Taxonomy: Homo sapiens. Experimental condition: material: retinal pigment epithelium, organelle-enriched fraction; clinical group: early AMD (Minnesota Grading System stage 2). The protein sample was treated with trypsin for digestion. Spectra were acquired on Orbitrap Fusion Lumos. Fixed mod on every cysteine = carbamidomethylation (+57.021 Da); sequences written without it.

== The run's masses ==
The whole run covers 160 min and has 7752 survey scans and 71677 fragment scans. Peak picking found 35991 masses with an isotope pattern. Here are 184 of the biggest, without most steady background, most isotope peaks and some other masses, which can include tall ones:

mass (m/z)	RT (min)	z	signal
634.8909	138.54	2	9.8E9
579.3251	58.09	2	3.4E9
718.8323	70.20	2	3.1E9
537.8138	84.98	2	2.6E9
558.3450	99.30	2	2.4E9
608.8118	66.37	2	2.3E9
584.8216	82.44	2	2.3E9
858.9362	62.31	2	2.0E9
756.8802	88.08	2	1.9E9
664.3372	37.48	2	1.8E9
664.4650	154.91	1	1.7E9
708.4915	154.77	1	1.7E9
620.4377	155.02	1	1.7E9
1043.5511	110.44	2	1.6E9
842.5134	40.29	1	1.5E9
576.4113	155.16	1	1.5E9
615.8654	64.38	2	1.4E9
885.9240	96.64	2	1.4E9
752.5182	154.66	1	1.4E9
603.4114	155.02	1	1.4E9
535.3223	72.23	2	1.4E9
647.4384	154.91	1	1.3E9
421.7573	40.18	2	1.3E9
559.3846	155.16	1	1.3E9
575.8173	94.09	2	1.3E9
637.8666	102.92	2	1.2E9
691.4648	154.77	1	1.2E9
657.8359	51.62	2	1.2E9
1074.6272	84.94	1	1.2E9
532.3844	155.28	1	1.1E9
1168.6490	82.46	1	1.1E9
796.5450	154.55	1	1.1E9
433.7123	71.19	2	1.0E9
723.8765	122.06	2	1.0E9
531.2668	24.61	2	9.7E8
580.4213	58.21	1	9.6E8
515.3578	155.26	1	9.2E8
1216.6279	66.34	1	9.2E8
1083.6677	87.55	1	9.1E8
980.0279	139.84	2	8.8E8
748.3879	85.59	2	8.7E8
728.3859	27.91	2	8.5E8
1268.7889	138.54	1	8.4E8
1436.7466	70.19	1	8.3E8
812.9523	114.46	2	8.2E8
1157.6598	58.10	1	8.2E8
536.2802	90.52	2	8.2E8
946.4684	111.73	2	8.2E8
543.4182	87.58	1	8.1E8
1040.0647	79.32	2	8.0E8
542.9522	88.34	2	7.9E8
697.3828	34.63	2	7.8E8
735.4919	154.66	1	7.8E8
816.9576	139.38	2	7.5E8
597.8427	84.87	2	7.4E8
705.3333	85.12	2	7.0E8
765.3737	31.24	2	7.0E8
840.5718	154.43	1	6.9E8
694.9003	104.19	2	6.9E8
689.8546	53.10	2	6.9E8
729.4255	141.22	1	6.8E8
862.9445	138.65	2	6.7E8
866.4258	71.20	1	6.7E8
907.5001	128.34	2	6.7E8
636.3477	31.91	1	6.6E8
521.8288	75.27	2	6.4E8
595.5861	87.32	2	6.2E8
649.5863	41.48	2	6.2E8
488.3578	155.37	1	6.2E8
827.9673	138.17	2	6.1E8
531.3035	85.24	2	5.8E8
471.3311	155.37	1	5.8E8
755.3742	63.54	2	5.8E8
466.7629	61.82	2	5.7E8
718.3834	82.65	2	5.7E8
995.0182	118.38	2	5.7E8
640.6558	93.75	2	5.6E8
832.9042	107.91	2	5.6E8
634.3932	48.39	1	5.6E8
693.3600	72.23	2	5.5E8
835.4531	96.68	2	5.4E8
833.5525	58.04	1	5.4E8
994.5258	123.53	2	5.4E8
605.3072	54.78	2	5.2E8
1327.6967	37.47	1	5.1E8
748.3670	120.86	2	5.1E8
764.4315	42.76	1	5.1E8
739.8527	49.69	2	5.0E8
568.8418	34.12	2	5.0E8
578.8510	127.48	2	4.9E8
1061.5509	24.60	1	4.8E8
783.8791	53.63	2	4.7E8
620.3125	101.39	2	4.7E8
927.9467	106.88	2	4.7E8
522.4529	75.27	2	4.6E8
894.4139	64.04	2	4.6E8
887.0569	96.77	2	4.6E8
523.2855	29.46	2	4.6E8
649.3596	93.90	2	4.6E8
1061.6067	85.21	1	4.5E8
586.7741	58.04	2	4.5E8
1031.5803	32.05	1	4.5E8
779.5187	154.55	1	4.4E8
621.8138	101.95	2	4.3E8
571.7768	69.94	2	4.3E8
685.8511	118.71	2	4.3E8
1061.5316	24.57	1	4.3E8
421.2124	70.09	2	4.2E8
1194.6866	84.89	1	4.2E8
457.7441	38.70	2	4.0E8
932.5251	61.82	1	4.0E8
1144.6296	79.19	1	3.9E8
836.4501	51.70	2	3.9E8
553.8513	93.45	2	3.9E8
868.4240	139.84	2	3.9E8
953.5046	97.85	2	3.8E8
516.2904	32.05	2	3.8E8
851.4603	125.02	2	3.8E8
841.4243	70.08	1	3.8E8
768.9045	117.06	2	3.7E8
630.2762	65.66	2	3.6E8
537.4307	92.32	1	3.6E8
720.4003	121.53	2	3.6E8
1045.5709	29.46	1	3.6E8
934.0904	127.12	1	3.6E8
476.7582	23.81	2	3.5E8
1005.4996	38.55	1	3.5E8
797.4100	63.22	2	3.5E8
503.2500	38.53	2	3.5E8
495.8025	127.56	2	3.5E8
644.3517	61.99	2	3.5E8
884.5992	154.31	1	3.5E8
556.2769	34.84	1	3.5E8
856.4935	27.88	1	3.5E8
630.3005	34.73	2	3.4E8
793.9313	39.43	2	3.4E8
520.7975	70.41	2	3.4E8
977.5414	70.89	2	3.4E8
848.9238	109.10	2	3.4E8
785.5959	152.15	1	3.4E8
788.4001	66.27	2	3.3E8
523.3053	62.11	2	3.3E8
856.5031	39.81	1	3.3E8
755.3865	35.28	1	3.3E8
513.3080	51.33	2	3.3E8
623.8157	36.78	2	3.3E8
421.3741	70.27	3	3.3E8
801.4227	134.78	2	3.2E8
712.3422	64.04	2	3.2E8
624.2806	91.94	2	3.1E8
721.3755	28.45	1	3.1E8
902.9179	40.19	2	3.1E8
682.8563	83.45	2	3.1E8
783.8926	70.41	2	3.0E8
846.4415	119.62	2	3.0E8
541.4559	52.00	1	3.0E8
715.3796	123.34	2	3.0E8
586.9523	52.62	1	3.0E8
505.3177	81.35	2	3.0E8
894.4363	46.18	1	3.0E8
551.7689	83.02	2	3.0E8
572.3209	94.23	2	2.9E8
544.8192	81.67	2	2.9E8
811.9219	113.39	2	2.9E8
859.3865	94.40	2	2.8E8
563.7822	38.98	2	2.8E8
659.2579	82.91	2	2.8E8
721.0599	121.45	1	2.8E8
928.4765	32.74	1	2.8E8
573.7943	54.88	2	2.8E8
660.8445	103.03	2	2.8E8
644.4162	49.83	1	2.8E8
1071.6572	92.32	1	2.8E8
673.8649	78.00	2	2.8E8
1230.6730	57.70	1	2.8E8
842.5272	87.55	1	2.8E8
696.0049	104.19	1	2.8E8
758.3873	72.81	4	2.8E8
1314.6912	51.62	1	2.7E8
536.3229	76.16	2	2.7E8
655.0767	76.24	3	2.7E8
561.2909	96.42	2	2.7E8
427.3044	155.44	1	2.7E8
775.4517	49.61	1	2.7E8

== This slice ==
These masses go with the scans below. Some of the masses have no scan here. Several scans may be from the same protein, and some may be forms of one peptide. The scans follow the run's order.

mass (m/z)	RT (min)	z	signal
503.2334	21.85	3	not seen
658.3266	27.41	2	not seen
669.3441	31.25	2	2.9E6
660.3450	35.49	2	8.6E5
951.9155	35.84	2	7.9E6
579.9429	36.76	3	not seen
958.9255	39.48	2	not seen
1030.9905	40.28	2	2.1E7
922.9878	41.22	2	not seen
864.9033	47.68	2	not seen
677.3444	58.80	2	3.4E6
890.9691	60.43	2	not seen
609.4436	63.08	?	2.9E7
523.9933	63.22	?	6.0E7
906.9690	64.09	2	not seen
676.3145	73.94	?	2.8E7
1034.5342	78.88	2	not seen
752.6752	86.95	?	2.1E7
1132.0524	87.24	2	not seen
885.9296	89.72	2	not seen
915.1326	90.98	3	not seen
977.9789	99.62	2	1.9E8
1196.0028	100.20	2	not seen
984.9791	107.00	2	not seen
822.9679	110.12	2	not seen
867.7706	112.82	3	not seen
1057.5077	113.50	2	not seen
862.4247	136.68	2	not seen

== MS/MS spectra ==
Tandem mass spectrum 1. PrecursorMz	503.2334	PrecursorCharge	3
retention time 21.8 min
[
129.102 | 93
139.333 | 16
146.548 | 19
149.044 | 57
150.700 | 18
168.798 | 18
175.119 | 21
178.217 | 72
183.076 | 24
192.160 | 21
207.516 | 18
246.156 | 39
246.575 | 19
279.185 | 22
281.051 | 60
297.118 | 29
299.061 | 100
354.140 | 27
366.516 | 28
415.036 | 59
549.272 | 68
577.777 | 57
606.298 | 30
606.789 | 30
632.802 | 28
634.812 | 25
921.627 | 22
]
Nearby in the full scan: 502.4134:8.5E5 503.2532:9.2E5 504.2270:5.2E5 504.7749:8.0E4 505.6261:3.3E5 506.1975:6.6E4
Peaks accounted for: {"y1 +R": 175.12, "y2 +A": 246.16, "y10++": 549.27, "y11++ +G": 577.78, "y12++ +G": 606.30, "y13++ +G": 634.81, "b2 +(-18.01)-EA": 183.08, "b4 +GG": 297.12, "b5 +G": 354.14}
ID: (-18.01)-EAGGGGPDRGPEAEAR
ID confidence: 0.40
Competing matches: none found

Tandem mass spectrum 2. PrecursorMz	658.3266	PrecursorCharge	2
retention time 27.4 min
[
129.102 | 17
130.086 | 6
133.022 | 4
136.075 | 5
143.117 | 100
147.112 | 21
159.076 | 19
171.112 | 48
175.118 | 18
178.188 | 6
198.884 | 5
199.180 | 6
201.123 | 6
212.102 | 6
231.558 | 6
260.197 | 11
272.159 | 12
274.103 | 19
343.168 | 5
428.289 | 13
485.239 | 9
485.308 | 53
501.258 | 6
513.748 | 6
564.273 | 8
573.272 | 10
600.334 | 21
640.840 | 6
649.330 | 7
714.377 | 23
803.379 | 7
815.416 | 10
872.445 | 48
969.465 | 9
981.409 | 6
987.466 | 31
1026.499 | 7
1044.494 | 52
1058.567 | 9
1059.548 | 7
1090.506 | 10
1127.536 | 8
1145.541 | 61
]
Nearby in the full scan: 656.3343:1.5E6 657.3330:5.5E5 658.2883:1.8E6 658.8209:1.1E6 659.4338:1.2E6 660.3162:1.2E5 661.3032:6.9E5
Peaks accounted for: {"y1 +K": 147.11, "y2 +L": 260.20, "y4 +PA": 428.29, "y5 +G": 485.31, "y6 +D": 600.33, "y7 +N": 714.38, "y8 +T": 815.42, "y9 +G": 872.45, "y10 +D": 987.47, "y11 +G": 1044.49, "y12 +T": 1145.54, "y12++": 573.27, "b2 +AV": 171.11, "b3 +T": 272.16, "y1-H2O": 129.10, "y1-NH3": 130.09, "y10-H2O": 969.47, "y10-H2O++": 485.24, "y11-H2O++": 513.75, "y12-H2O": 1127.54, "y12-H2O++": 564.27, "a2": 143.12, "int(TG)": 159.08, "int(VT)": 201.12, "int(TGD)": 274.10}
ID: AVTGDGTNDGPALK
ID confidence: 0.99
Competing matches: none found

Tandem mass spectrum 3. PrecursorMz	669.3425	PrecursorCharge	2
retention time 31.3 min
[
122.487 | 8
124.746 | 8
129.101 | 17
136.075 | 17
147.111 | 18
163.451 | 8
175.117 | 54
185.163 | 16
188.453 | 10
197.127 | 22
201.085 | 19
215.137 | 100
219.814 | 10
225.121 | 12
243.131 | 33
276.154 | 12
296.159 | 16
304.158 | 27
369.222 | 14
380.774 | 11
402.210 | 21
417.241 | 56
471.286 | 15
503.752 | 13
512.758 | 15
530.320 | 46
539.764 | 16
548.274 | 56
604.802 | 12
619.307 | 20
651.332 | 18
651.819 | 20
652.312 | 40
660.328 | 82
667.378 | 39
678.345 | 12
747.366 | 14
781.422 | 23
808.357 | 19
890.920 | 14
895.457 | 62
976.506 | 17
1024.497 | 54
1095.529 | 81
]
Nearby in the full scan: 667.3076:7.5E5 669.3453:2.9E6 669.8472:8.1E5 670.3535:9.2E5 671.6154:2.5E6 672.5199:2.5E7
Peaks accounted for: {"y1 +R": 175.12, "y2 +E": 304.16, "y3 +L": 417.24, "y4 +I": 530.32, "y5 +H": 667.38, "y6 +N": 781.42, "y7 +N": 895.46, "y8 +E": 1024.50, "y8++": 512.76, "y9 +A": 1095.53, "y9++": 548.27, "b2 +EL": 243.13, "b7": 808.36, "y8-H2O++": 503.75, "y9-NH3++": 539.76, "b2-H2O": 225.12, "b3-H2O": 296.16, "a2": 215.14, "p-H2O++": 660.33, "int(AE)": 201.09}
ID: ELAENNHILER
ID confidence: 0.99
Competing matches: none found

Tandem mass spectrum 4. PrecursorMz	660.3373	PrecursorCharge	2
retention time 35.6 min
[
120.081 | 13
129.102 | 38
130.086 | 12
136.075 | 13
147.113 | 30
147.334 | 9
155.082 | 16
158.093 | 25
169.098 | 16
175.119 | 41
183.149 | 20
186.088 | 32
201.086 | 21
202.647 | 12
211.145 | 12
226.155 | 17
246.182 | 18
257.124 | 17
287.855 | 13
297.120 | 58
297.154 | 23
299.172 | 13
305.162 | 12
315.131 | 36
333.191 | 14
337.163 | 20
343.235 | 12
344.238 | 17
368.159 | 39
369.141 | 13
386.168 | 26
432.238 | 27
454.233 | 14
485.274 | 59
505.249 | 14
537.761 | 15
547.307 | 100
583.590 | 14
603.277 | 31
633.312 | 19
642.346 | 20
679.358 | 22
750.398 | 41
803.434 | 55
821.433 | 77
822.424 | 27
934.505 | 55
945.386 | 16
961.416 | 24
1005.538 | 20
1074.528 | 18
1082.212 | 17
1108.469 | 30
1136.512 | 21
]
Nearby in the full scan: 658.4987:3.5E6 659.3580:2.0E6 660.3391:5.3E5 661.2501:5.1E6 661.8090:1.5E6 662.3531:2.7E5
Peaks accounted for: {"y5": 485.27, "y7 +GH": 679.36, "y8 +A": 750.40, "y9 +A": 821.43, "y10 +L": 934.51, "y11 +A": 1005.54, "b2 +EA": 201.09, "b3 +N": 315.13, "b4 +A": 386.17, "y3-H2O": 299.17, "b3-H2O": 297.12, "b4-H2O": 368.16, "b4-NH3": 369.14, "int(ANA)": 257.12, "int(AAGH)": 337.16}
ID: EANALAAGHPAQAV
ID confidence: 0.99
Competing matches: none found

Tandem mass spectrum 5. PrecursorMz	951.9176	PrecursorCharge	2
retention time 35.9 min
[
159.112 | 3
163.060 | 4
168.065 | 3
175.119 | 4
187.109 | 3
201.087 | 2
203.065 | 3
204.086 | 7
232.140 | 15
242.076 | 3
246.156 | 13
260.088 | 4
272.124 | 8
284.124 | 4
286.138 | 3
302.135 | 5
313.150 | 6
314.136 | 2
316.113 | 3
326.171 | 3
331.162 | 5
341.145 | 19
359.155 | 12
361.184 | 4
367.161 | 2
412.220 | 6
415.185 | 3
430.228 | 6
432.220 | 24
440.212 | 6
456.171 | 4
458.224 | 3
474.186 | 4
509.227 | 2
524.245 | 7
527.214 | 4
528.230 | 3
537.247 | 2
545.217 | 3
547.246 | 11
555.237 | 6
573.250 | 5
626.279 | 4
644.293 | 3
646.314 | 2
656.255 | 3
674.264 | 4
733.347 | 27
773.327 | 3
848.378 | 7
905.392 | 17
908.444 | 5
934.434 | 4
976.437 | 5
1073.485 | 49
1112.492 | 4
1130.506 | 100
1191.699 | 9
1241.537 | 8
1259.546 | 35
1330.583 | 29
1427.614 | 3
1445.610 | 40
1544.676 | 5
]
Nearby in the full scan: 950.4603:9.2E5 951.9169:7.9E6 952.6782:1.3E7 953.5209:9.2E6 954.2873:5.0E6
Peaks accounted for: {"y1 +R": 175.12, "y2 +G": 232.14, "y3 +E": 361.18, "y4 +A": 432.22, "y5 +D": 547.25, "y6 +V": 646.31, "y7 +S": 733.35, "y8 +D": 848.38, "y9 +G": 905.39, "y10 +A": 976.44, "y11 +P": 1073.49, "y11++": 537.25, "y12 +G": 1130.51, "y13 +E": 1259.55, "y14 +A": 1330.58, "y15 +D": 1445.61, "y16 +V": 1544.68, "b3 +VGD": 272.12, "b4 +S": 359.16, "b5 +V": 458.22, "b6 +D": 573.25, "b7 +A": 644.29, "b8 +E": 773.33, "y12-H2O": 1112.49, "y13-H2O": 1241.54, "b4-H2O": 341.15, "b5-H2O": 440.21, "b6-H2O": 555.24, "b7-H2O": 626.28, "a4": 331.16, "a5": 430.23, "int(SV-CO)": 159.11, "int(SV)": 187.11, "int(AE)": 201.09, "int(DS)": 203.07, "int(GDS-H2O)": 242.08, "int(GDS)": 260.09, "int(EGP)": 284.12, "int(VDA)": 286.14, "int(DSV)": 302.14, "int(DAE)": 316.11}
ID: VGDSVDAEGPAGDSVDAEGR
ID confidence: 0.99
Competing matches: none found

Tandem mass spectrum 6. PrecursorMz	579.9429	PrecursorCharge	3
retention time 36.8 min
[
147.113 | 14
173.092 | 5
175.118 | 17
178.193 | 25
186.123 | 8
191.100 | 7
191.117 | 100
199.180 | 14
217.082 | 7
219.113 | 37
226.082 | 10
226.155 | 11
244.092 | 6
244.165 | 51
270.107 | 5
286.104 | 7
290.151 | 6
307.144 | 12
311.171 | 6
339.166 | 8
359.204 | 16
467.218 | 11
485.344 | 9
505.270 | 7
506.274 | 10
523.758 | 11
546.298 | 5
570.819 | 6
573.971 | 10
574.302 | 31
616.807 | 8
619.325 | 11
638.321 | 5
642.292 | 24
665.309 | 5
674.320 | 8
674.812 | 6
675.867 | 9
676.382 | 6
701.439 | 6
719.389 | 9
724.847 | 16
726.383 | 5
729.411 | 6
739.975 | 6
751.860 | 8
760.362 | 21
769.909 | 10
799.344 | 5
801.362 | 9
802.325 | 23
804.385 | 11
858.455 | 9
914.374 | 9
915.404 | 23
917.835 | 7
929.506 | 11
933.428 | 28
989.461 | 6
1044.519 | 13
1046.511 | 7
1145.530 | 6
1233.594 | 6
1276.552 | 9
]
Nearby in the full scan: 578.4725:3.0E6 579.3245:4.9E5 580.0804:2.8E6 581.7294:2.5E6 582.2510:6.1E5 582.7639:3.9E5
Peaks accounted for: {"y1 +K": 147.11, "y2 +P": 244.17, "y4 +KI": 485.34, "y6 +ED": 729.41, "y7 +E": 858.46, "y8 +A": 929.51, "y9 +D": 1044.52, "y11++ +ST": 616.81, "y12++ +D": 674.32, "y13++ +T": 724.85, "y14++ +A": 760.36, "b2 +AF": 219.11, "b3 +A": 290.15, "y2-H2O": 226.16, "y12-H2O++": 665.31, "y14-NH3++": 751.86, "a2": 191.12}
ID: AFATDSTDAEEDKIPK
ID confidence: 0.99
Competing matches: none found

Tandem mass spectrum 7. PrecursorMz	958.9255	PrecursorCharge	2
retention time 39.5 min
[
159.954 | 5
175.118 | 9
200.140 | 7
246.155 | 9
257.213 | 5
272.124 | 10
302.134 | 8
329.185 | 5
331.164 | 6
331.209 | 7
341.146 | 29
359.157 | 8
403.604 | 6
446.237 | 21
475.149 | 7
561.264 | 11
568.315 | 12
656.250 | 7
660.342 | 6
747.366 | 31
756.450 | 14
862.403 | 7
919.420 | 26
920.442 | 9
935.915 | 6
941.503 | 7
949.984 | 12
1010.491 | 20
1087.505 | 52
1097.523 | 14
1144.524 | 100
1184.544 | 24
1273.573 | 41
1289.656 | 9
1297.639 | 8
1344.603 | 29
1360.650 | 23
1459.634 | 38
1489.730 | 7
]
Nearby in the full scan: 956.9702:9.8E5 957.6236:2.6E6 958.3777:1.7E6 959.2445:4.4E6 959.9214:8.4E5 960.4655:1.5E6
Compared with scan 5, this peptide measures about 14.02 Da heavier. The peaks in common include that scan's b3, b4 and y1. Moved by the same mass: scan 5's y4 to 446.24, y5 to 561.26, y6 to 660.34, y7 to 747.37, y8 to 862.40.
Peaks accounted for: {"y1 +R": 175.12, "y4 +AE(+14.02)G": 446.24, "y5 +D": 561.26, "y6 +V": 660.34, "y7 +S": 747.37, "y8 +D": 862.40, "y9 +G": 919.42, "y11 +PA": 1087.51, "y12 +G": 1144.52, "y13 +E": 1273.57, "y14 +A": 1344.60, "y15 +D": 1459.63, "b3 +VGD": 272.12, "b4 +S": 359.16, "b4-H2O": 341.15, "a4": 331.16, "int(DSV)": 302.13}
ID: VGDSVDAEGPAGDSVDAE(+14.02)GR
ID confidence: 0.60
Competing matches: VGDSVDAEGPAGDSVDAEGR(+14.02) (0.20)
Positional isomers that this scan does not fully resolve.

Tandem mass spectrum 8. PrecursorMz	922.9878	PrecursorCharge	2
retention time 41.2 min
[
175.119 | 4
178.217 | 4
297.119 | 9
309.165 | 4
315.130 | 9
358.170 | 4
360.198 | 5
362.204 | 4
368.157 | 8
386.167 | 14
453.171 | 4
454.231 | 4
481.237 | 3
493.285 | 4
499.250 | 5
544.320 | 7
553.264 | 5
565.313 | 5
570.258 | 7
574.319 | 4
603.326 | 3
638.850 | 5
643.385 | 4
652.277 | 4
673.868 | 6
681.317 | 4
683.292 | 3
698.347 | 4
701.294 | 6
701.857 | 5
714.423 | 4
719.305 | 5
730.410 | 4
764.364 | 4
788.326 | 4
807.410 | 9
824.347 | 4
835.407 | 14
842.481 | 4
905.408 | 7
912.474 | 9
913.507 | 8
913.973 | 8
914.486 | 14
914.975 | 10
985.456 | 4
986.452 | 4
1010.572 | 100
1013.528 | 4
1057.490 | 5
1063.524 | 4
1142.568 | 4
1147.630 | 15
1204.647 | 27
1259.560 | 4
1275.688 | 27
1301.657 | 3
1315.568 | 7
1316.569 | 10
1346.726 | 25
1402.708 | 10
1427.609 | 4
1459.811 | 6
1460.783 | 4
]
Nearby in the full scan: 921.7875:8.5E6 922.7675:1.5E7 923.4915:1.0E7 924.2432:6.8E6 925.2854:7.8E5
Compared with scan 4, the neutral mass is about 525.30 Da heavier. Recurring here: scan 4's b3 and b4. Shifted by that mass: scan 4's y5 to 1010.57 (y10 here), y7 to 1204.65 (y12 here), y8 to 1275.69 (y13 here), y9 to 1346.73 (y14 here), y10 to 1459.81 (y15 here).
Peaks accounted for: {"y1 +R": 175.12, "y3 +NA": 360.20, "y5 +AI": 544.32, "y6 +V": 643.39, "y7 +A": 714.42, "y8 +Q": 842.48, "y10 +PA": 1010.57, "y11 +H": 1147.63, "y11++": 574.32, "y12 +G": 1204.65, "y13 +A": 1275.69, "y14 +A": 1346.73, "y14++": 673.87, "y15 +L": 1459.81, "y15++": 730.41, "b3 +EAN": 315.13, "b4 +A": 386.17, "b5 +L": 499.25, "b8 +AAG": 698.35, "b9 +H": 835.41, "b14": 1301.66, "b3-H2O": 297.12, "b4-H2O": 368.16, "b5-H2O": 481.24, "b6-NH3": 553.26, "b8-NH3": 681.32, "a4": 358.17, "a9": 807.41}
ID: EANALAAGHPAQAVAINAR
ID confidence: 0.99
Competing matches: none found

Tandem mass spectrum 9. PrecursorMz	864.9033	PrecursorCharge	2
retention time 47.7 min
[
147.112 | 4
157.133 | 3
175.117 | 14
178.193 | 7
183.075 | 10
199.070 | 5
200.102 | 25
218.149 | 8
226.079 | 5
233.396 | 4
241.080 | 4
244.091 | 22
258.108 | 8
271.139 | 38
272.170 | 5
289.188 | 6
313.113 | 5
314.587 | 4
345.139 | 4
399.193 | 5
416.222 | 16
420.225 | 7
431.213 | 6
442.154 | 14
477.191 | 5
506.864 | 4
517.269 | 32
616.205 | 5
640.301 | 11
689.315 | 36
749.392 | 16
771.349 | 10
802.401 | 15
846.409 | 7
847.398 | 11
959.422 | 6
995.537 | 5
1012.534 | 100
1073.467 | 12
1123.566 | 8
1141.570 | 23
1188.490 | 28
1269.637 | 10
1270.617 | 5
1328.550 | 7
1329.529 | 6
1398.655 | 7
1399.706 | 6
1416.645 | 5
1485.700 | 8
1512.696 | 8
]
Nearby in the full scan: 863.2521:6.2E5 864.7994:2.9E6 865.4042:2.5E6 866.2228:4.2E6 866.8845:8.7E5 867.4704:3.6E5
Peaks accounted for: {"y1 +R": 175.12, "y4 +PGS": 416.22, "y5 +T": 517.27, "y7 +GD": 689.32, "y8 +L": 802.40, "y10 +PL": 1012.53, "y11 +E": 1141.57, "y12 +Q": 1269.64, "y14 +SE": 1485.70, "b2 +NE": 244.09, "y4-NH3": 399.19, "y11-H2O": 1123.57, "b2-H2O": 226.08, "b3-H2O": 313.11, "b4-H2O": 442.15, "int(EQ)": 258.11, "int(SEQ)": 345.14}
ID: NESEQEPLLGDTPGSR
ID confidence: 0.99
Competing matches: none found

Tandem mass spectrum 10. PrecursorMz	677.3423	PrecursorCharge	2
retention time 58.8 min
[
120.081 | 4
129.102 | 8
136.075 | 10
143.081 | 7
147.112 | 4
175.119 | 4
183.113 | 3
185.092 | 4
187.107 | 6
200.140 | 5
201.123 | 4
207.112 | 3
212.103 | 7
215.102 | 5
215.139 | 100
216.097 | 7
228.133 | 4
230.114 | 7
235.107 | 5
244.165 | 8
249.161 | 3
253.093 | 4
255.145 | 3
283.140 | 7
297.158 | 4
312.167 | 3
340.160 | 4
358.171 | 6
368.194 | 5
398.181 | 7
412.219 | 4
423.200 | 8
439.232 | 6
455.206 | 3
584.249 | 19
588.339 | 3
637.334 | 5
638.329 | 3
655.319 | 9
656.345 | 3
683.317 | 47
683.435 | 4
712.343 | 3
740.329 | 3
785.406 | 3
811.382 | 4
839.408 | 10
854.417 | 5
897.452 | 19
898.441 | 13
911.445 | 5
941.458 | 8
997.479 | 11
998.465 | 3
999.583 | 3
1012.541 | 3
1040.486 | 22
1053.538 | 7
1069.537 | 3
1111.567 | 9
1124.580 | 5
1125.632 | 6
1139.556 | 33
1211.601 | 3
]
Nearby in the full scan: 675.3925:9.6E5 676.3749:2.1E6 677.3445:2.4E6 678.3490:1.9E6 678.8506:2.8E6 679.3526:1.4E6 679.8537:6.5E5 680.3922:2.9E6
Peaks accounted for: {"y2 +PV": 215.14, "y6": 637.33, "y8 +PY": 897.45, "y10 +GV": 1053.54, "y11 +A": 1124.58, "y12 +S": 1211.60, "b2 +AA": 143.08, "b3 +S": 230.11, "b5 +AG": 358.17, "b9": 854.42, "b10 +G": 911.45, "b11 +E": 1040.49, "b12 +V": 1139.56, "b3-H2O": 212.10, "b4-H2O": 283.14, "b5-H2O": 340.16, "b6-H2O": 439.23, "int(SAG)": 216.10, "int(AGV)": 228.13, "int(PYH)": 398.18, "int(HGEV)": 423.20, "int(PYHG)": 455.21, "int(PYHGE)": 584.25, "int(PYHGEV)": 683.32, "imm(Y)": 136.08}
ID: AASAGVPYHGEVPV
ID confidence: 0.99
Competing matches: none found

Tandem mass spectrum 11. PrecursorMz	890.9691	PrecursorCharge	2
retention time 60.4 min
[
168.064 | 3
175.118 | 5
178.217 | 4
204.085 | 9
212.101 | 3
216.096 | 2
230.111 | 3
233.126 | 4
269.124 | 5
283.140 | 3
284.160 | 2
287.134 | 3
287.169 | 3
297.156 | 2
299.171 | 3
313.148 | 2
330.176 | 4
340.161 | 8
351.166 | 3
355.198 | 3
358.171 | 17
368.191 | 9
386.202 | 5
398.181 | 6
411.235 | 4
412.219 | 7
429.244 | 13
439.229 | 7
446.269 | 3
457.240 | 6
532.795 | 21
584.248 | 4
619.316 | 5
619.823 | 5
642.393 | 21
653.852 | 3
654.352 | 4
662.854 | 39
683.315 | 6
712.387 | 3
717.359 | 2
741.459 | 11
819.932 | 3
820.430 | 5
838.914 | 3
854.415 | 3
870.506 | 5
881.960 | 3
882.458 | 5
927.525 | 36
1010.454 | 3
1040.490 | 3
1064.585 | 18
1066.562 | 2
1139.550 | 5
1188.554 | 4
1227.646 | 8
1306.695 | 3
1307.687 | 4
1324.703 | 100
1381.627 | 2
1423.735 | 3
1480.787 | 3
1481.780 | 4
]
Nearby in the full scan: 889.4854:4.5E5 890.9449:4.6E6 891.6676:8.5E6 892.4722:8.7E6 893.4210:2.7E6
Relative to scan 10, the neutral mass is about 427.25 Da heavier. The peaks in common include scan 10's b3, b5, b9 and b12. Shifted by that mass: scan 10's y2 to 642.39 (y6 here), y6 to 1064.59 (y10 here), y8 to 1324.70 (y12 here), y10 to 1480.79 (y14 here).
Peaks accounted for: {"y1 +R": 175.12, "y4 +SLA": 446.27, "y6 +PV": 642.39, "y7 +V": 741.46, "y8 +E": 870.51, "y9 +G": 927.53, "y10 +H": 1064.59, "y10++": 532.80, "y11 +Y": 1227.65, "y12 +P": 1324.70, "y12++": 662.85, "y13++ +V": 712.39, "y14 +G": 1480.79, "y16++ +SA": 819.93, "b3 +AAS": 230.11, "b5 +AG": 358.17, "b6 +V": 457.24, "b8 +PY": 717.36, "b9 +H": 854.42, "b12 +GEV": 1139.55, "y4-NH3": 429.24, "y12-H2O": 1306.70, "y12-H2O++": 653.85, "b3-H2O": 212.10, "b4-H2O": 283.14, "b5-H2O": 340.16, "b6-H2O": 439.23, "a5": 330.18, "p-H2O++": 881.96, "p-NH3++": 882.46, "int(SAG)": 216.10, "int(PVS)": 284.16, "int(ASAG)": 287.13, "int(PYH)": 398.18, "int(PYHGE)": 584.25, "int(PYHGEV)": 683.32, "y12-H2O++ iso1": 654.35, "y16++ iso1": 820.43, "y14 iso1": 1481.78}
ID: AASAGVPYHGEVPVSLAR
ID confidence: 0.99
Competing matches: none found

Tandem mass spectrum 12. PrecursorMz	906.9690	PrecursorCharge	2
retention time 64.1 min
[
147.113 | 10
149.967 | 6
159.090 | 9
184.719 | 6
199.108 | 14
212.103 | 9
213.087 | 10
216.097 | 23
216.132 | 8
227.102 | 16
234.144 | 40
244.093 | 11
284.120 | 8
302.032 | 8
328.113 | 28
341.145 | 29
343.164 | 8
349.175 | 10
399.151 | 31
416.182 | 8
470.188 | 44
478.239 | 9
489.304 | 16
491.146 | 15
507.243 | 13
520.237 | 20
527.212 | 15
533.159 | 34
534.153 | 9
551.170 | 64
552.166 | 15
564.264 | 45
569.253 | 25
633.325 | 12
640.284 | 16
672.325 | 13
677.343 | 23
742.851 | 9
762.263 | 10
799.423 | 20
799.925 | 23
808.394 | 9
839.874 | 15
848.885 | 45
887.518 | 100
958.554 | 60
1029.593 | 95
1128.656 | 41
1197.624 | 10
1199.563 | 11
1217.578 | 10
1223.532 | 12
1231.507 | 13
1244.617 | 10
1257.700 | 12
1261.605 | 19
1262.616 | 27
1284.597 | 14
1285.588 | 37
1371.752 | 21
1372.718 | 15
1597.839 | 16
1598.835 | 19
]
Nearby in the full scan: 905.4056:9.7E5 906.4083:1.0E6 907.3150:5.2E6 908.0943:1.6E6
Peaks accounted for: {"y1 +K": 147.11, "y4 +TQI": 489.30, "y8": 887.52, "y9 +A": 958.55, "y10 +A": 1029.59, "y11 +V": 1128.66, "y12 +E": 1257.70, "y13 +N": 1371.75, "y15 +PE": 1597.84, "y15++": 799.42, "b2 +SQ": 216.10, "int(PEN)": 341.15, "int(PENE)": 470.19, "int(PENEV)": 569.25, "y15++ iso1": 799.93, "y15 iso1": 1598.84}
ID: SQPENEVAAPTSLTQIK
ID confidence: 0.99
Competing matches: none found

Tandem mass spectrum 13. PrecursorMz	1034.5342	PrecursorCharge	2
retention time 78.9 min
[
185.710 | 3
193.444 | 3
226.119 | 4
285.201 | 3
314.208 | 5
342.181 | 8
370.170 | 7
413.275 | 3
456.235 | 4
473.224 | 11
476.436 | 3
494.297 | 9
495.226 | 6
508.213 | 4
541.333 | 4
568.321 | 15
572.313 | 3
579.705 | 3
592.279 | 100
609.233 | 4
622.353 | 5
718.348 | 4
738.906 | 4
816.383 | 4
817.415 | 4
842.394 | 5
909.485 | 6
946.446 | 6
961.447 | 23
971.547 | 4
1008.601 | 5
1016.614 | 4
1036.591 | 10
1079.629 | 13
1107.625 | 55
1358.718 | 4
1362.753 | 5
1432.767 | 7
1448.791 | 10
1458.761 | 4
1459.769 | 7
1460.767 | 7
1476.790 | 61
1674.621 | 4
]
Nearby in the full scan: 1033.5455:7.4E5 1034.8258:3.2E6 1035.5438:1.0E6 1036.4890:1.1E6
Peaks accounted for: {"y4": 495.23, "y5 +P": 592.28, "y9": 961.45, "b2 +RK": 285.20, "b5 +PAD": 568.32, "b9": 1036.59, "b10 +A": 1107.63, "b13 +PGT": 1362.75, "b14 +N": 1476.79, "b14++": 738.91, "b17++ +PPF": 909.49, "b12-H2O++": 622.35, "b14-NH3": 1459.77, "a9": 1008.60, "a10": 1079.63, "a14": 1448.79, "int(APG)": 226.12, "int(PPF)": 342.18, "int(PGTN)": 370.17, "int(PPFM)": 473.22, "b14-NH3 iso1": 1460.77}
ID: RKPADLQNLAPGTNPPFMT
ID confidence: 0.90
Competing matches: none found

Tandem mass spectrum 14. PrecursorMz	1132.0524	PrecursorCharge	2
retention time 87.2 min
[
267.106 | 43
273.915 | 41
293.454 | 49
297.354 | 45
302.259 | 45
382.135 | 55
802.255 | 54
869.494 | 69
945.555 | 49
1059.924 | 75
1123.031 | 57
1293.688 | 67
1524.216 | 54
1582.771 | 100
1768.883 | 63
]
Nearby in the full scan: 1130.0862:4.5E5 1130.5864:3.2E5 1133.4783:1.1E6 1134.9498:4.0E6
Peaks accounted for: {"y7": 869.49, "y11": 1293.69, "y14 +SSD": 1582.77, "y16 +SV": 1768.88, "b2 +EH": 267.11, "b3 +D": 382.14, "p-H2O++": 1123.03}
ID: EHDLSVSSDSTHVTFYGLLR
ID confidence: 0.90
Competing matches: none found

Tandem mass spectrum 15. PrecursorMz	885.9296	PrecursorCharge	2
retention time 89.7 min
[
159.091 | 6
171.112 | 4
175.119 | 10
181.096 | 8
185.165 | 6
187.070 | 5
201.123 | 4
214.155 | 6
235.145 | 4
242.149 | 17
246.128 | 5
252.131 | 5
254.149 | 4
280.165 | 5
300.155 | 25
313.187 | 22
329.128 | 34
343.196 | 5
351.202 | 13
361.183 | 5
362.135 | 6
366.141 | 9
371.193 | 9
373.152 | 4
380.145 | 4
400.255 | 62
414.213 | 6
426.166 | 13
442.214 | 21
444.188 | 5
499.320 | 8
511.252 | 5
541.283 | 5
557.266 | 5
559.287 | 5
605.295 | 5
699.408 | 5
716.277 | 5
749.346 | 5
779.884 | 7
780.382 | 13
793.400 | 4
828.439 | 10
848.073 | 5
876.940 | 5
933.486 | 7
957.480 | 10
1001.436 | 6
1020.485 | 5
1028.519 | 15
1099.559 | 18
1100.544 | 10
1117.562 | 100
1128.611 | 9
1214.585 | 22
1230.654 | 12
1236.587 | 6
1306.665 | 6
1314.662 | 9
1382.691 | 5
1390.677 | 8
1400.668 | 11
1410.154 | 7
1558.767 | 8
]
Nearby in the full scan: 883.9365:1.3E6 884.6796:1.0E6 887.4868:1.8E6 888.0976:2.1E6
Peaks accounted for: {"y4": 400.26, "y5 +V": 499.32, "y7 +AE": 699.41, "y8 +E": 828.44, "y9 +E": 957.48, "y10 +A": 1028.52, "y11 +A": 1099.56, "y12 +D": 1214.59, "y13 +W": 1400.67, "b2 +GE": 187.07, "b3 +L": 300.16, "b4 +A": 371.19, "b5 +W": 557.27, "y11-H2O++": 541.28, "a4": 343.20, "p-H2O++": 876.94, "int(VPG)": 254.15, "int(AWD)": 373.15, "int(AWDA)": 444.19, "imm(W)": 159.09}
ID: GELAWDAAEEAEVPGVK
ID confidence: 0.99
Competing matches: none found

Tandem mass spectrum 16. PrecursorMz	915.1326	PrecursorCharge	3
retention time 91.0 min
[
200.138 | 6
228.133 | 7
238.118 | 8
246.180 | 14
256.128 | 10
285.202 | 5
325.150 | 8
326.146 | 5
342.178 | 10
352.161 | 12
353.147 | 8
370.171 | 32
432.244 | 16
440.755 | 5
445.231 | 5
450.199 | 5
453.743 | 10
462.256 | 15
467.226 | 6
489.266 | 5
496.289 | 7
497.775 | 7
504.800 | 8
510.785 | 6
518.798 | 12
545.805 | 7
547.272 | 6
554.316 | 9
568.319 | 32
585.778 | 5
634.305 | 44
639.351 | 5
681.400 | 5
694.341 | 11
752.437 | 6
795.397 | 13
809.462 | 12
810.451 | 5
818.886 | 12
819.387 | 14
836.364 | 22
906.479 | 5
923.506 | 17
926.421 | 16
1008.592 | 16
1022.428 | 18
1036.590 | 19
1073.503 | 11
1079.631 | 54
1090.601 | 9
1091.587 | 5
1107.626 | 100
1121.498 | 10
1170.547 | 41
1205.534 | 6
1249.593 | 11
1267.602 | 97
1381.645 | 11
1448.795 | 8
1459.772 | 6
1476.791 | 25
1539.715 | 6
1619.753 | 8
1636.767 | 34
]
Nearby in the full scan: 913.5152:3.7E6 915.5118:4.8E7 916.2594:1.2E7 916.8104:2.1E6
Compared with scan 13, this peptide measures about 675.32 Da heavier. Shared peaks include scan 13's b2, b5, b9, b10 and b14. Moved by the same mass: that scan's y4 to 1170.55 (y10 here), y5 to 1267.60 (y11 here), y9 to 1636.77 (y15 here).
Peaks accounted for: {"y2 +VK": 246.18, "y4 +GE": 432.24, "y5 +D": 547.27, "y6 +F": 694.34, "y8 +MT": 926.42, "y9 +F": 1073.50, "y10 +P": 1170.55, "y10++": 585.78, "y11 +P": 1267.60, "y11++": 634.31, "y12 +N": 1381.65, "y14 +GT": 1539.72, "y15 +P": 1636.77, "y15++": 818.89, "b2 +RK": 285.20, "b5 +PAD": 568.32, "b6 +L": 681.40, "b7 +Q": 809.46, "b8 +N": 923.51, "b8++": 462.26, "b9 +L": 1036.59, "b9++": 518.80, "b10 +A": 1107.63, "b10++": 554.32, "b14": 1476.79, "y15-NH3": 1619.75, "b8-NH3": 906.48, "b8-NH3++": 453.74, "b10-NH3": 1090.60, "b10-NH3++": 545.81, "b14-NH3": 1459.77, "a9": 1008.59, "a10": 1079.63, "a14": 1448.80, "int(NL-CO)": 200.14, "int(NL)": 228.13, "int(PGT-H2O)": 238.12, "int(PGT)": 256.13, "int(PPF)": 342.18, "int(PGTN)": 370.17, "int(PGTNP)": 467.23, "y15++ iso1": 819.39}
ID: RKPADLQNLAPGTNPPFMTFDGEVK
ID confidence: 0.99
Competing matches: none found

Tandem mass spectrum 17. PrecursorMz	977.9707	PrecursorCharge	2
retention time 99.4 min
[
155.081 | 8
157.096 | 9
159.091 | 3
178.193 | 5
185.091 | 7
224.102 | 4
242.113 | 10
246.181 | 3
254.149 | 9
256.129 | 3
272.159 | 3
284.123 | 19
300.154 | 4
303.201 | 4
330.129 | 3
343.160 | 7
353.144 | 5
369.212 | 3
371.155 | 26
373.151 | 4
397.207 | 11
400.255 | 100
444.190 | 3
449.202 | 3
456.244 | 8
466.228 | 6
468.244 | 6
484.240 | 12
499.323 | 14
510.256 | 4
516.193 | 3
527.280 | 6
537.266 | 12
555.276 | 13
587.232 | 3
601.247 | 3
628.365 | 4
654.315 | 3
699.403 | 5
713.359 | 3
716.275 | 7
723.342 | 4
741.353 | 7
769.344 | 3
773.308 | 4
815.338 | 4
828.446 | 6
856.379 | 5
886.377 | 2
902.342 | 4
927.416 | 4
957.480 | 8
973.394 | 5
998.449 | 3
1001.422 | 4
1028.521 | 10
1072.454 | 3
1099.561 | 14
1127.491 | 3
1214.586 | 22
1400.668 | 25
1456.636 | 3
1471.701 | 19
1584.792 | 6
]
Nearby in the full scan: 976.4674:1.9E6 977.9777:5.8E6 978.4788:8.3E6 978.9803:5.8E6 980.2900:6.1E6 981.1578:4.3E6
Relative to scan 15, the neutral mass is about 184.08 Da heavier. The peaks in common include scan 15's y5, y7, y8, y9, y10, y11, y12 and y13. Moved by the same mass: that scan's b2 to 371.16 (b4 here), b3 to 484.24 (b5 here), b4 to 555.28 (b6 here), b5 to 741.35 (b7 here).
Peaks accounted for: {"y2 +VK": 246.18, "y3 +G": 303.20, "y4 +P": 400.26, "y5 +V": 499.32, "y6 +E": 628.37, "y7 +A": 699.40, "y8 +E": 828.45, "y9 +E": 957.48, "y10 +A": 1028.52, "y11 +A": 1099.56, "y12 +D": 1214.59, "y13 +W": 1400.67, "y14 +A": 1471.70, "y15 +L": 1584.79, "b2 +SP": 185.09, "b3 +G": 242.11, "b4 +E": 371.16, "b5 +L": 484.24, "b6 +A": 555.28, "b7 +W": 741.35, "b8 +D": 856.38, "b9 +A": 927.42, "b10 +A": 998.45, "b11 +E": 1127.49, "b3-H2O": 224.10, "b4-H2O": 353.14, "b5-H2O": 466.23, "b6-H2O": 537.27, "b7-H2O": 723.34, "a2": 157.10, "a4": 343.16, "a5": 456.24, "a6": 527.28, "a7": 713.36, "int(PG)": 155.08, "int(VPG)": 254.15, "int(PGE)": 284.12, "int(GEL)": 300.15, "int(AEE)": 330.13, "int(AWD)": 373.15, "int(PGEL)": 397.21, "int(AWDA)": 444.19, "int(PGELA)": 468.24, "imm(W)": 159.09}
ID: SPGELAWDAAEEAEVPGVK
ID confidence: 0.99
Competing matches: none found

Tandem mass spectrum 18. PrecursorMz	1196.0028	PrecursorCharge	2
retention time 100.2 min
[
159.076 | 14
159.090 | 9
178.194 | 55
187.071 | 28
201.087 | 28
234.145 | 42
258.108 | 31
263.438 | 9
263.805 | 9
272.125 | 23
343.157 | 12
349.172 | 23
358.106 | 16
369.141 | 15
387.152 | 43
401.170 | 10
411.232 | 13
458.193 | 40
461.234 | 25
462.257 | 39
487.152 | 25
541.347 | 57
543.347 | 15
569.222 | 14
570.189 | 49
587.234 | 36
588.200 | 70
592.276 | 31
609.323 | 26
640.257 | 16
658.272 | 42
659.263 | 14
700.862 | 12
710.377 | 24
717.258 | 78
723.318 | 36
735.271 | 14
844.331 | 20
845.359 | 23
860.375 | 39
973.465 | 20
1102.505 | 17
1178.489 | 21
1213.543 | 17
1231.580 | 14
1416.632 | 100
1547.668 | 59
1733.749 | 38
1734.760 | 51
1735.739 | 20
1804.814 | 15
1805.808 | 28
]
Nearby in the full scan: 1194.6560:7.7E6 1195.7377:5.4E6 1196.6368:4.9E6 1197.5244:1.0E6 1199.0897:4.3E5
Peaks accounted for: {"y4": 461.23, "y5 +M": 592.28, "y6 +M": 723.32, "y7 +H": 860.38, "y8 +L": 973.47, "y9 +E": 1102.51, "y12 +GEQ": 1416.63, "y13 +M": 1547.67, "y14 +W": 1733.75, "y15 +A": 1804.81, "b2 +DA": 187.07, "b3 +A": 258.11, "b4 +E": 387.15, "b5 +A": 458.19, "b6 +E": 587.23, "b7 +A": 658.27, "y10-NH3": 1213.54, "b4-H2O": 369.14, "b6-H2O": 569.22, "b7-H2O": 640.26, "a2": 159.08, "int(AE)": 201.09, "int(AAE)": 272.13, "int(AEAE)": 401.17, "imm(W)": 159.09, "y14 iso1": 1734.76, "y15 iso1": 1805.81}
ID: DAAEAEAWMGEQELHMMGQEK
ID confidence: 0.99
Competing matches: none found

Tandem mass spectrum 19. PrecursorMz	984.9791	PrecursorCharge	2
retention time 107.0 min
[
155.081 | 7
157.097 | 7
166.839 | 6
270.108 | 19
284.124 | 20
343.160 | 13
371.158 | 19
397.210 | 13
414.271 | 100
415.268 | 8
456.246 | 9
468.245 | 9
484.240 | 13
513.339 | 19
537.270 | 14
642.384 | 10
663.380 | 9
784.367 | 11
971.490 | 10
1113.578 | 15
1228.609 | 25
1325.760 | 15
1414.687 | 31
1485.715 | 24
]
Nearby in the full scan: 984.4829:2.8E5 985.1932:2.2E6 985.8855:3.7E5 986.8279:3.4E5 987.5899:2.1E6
Peaks accounted for: nothing assigned
ID: unassigned

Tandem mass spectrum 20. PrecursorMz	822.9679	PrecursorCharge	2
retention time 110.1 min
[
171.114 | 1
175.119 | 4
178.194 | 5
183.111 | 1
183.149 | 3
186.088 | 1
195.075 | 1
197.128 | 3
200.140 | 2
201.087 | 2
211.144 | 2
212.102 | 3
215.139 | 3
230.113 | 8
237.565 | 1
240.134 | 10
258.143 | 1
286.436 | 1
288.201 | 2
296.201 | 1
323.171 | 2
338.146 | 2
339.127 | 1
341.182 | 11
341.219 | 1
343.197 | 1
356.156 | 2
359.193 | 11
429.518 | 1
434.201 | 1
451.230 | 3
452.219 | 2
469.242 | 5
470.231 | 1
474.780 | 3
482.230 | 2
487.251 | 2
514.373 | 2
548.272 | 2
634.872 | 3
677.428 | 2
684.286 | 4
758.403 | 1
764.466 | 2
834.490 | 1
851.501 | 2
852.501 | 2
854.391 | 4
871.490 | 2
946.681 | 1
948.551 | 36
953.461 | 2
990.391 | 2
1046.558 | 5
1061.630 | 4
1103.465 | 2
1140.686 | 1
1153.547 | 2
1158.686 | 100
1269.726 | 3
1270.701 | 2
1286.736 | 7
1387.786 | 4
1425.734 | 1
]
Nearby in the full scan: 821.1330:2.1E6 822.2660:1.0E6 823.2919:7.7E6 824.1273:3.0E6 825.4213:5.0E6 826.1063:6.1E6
Peaks accounted for: {"y1 +R": 175.12, "y2 +I": 288.20, "y4 +LI": 514.37, "y5 +Y": 677.43, "y6 +S": 764.47, "y7 +S": 851.50, "y8 +P": 948.55, "y8++": 474.78, "y9 +L": 1061.63, "y10 +P": 1158.69, "y11 +Q": 1286.74, "y12 +T": 1387.79, "b3 +GSI": 258.14, "b4 +T": 359.19, "b5 +Q": 487.25, "y10-H2O": 1140.69, "y11-NH3": 1269.73, "y11-H2O++": 634.87, "b3-H2O": 240.13, "b4-H2O": 341.18, "b5-H2O": 469.24, "b5-NH3": 470.23, "int(PL-CO)": 183.15, "int(IT-H2O)": 197.13, "int(PL)": 211.14, "int(TQ-H2O)": 212.10, "int(IT)": 215.14, "int(TQ)": 230.11, "int(ITQ)": 343.20, "int(PSSYL)": 548.27, "y7 iso1": 852.50}
ID: GSITQPLPSSYLIIR
ID confidence: 0.99
Competing matches: none found

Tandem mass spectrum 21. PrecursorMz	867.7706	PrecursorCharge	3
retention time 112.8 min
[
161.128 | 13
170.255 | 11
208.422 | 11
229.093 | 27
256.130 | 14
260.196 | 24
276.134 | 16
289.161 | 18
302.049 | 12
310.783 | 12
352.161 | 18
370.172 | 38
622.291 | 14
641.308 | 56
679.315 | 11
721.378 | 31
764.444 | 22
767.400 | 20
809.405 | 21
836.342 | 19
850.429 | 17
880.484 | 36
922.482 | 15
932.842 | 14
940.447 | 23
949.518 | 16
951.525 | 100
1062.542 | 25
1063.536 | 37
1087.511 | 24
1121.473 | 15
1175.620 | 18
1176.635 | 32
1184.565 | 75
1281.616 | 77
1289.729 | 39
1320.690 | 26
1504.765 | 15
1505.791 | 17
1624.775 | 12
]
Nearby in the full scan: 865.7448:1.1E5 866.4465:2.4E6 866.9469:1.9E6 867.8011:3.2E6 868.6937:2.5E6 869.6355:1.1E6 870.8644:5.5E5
Peaks accounted for: nothing assigned
ID: none found

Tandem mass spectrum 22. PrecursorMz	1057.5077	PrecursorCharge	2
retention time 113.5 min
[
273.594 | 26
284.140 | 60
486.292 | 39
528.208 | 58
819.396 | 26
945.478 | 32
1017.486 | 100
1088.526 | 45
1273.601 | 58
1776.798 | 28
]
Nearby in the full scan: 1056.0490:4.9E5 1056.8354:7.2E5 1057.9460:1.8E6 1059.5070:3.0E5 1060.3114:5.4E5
Peaks accounted for: {"y4": 486.29, "y7 +MDS": 819.40, "y9 +PT": 1017.49, "y10 +A": 1088.53, "y12 +GQ": 1273.60, "int(PW)": 284.14, "int(PWED)": 528.21}
ID: LSPWEDLGQAPTMDSPLEK
ID confidence: 0.90
Competing matches: none found

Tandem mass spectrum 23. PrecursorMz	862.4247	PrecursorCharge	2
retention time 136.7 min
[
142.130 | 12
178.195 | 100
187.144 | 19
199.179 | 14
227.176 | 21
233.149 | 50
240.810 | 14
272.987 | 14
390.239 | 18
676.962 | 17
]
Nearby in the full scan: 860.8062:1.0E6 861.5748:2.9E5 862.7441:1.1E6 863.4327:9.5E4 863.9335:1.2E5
Peaks accounted for: {"y2 +TI": 233.15, "b2 +IL": 227.18, "b3 +Y": 390.24, "a2": 199.18}
ID: ILYMTDEVNDPSLTI
ID confidence: 0.60
Competing matches: none found

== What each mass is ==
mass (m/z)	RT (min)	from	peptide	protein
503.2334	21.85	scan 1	(-18.01)-EAGGGGPDRGPEAEAR (only a guess)	CLIC6, if the peptide is right
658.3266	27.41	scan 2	AVTGDGTNDGPALK	ATP2B2 (or a close relative)
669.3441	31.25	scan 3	ELAENNHILER	TBK1
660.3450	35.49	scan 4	EANALAAGHPAQAV	SPTBN2
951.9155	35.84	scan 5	VGDSVDAEGPAGDSVDAEGR	CLIC6
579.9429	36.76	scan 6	AFATDSTDAEEDKIPK	SAG
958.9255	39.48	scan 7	VGDSVDAEGPAGDSVDAE(+14.02)GR (uncertain)	CLIC6, if the peptide is right
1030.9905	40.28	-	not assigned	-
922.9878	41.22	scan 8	EANALAAGHPAQAVAINAR	SPTBN2
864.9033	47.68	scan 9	NESEQEPLLGDTPGSR	MFSD8
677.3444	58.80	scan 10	AASAGVPYHGEVPV	SPTBN2
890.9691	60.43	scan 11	AASAGVPYHGEVPVSLAR	SPTBN2
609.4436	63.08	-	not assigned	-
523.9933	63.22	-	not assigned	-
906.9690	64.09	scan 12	SQPENEVAAPTSLTQIK	AKAP6
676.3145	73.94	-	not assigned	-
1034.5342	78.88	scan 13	RKPADLQNLAPGTNPPFMT	CLIC6
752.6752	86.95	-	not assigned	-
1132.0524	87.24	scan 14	EHDLSVSSDSTHVTFYGLLR	OSBPL8
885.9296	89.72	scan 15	GELAWDAAEEAEVPGVK	CLIC6
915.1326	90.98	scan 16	RKPADLQNLAPGTNPPFMTFDGEVK	CLIC6
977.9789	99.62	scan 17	SPGELAWDAAEEAEVPGVK	CLIC6
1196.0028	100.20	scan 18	DAAEAEAWMGEQELHMMGQEK	SPTBN2
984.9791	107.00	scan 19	not assigned	-
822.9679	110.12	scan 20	GSITQPLPSSYLIIR	OSBPL8
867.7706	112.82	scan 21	not assigned	-
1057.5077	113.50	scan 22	LSPWEDLGQAPTMDSPLEK	PLPPR2
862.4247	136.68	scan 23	ILYMTDEVNDPSLTI (uncertain)	MT-CO2, if the peptide is right

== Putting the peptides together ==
- Scans 4, 8, 10, 11 and 18: 5 peptides of Spectrin beta chain, non-erythrocytic 2 (SPTBN2, O15020). These scans cover residues 1021-1039, 1596-1616 and 2263-2280 of its 2390 residues.
- Scans 5, 13, 15, 16 and 17: 5 peptides of Chloride intracellular channel protein 6 (CLIC6, Q96NY7). These scans cover residues 226-245, 322-340 and 513-537 of its 704 residues. Scans 1 and 7 may belong here too.
- Scans 14 and 20: 2 peptides of Oxysterol-binding protein-related protein 8 (OSBPL8, Q9BZF1). These scans cover residues 232-246 and 280-299 of its 889 residues.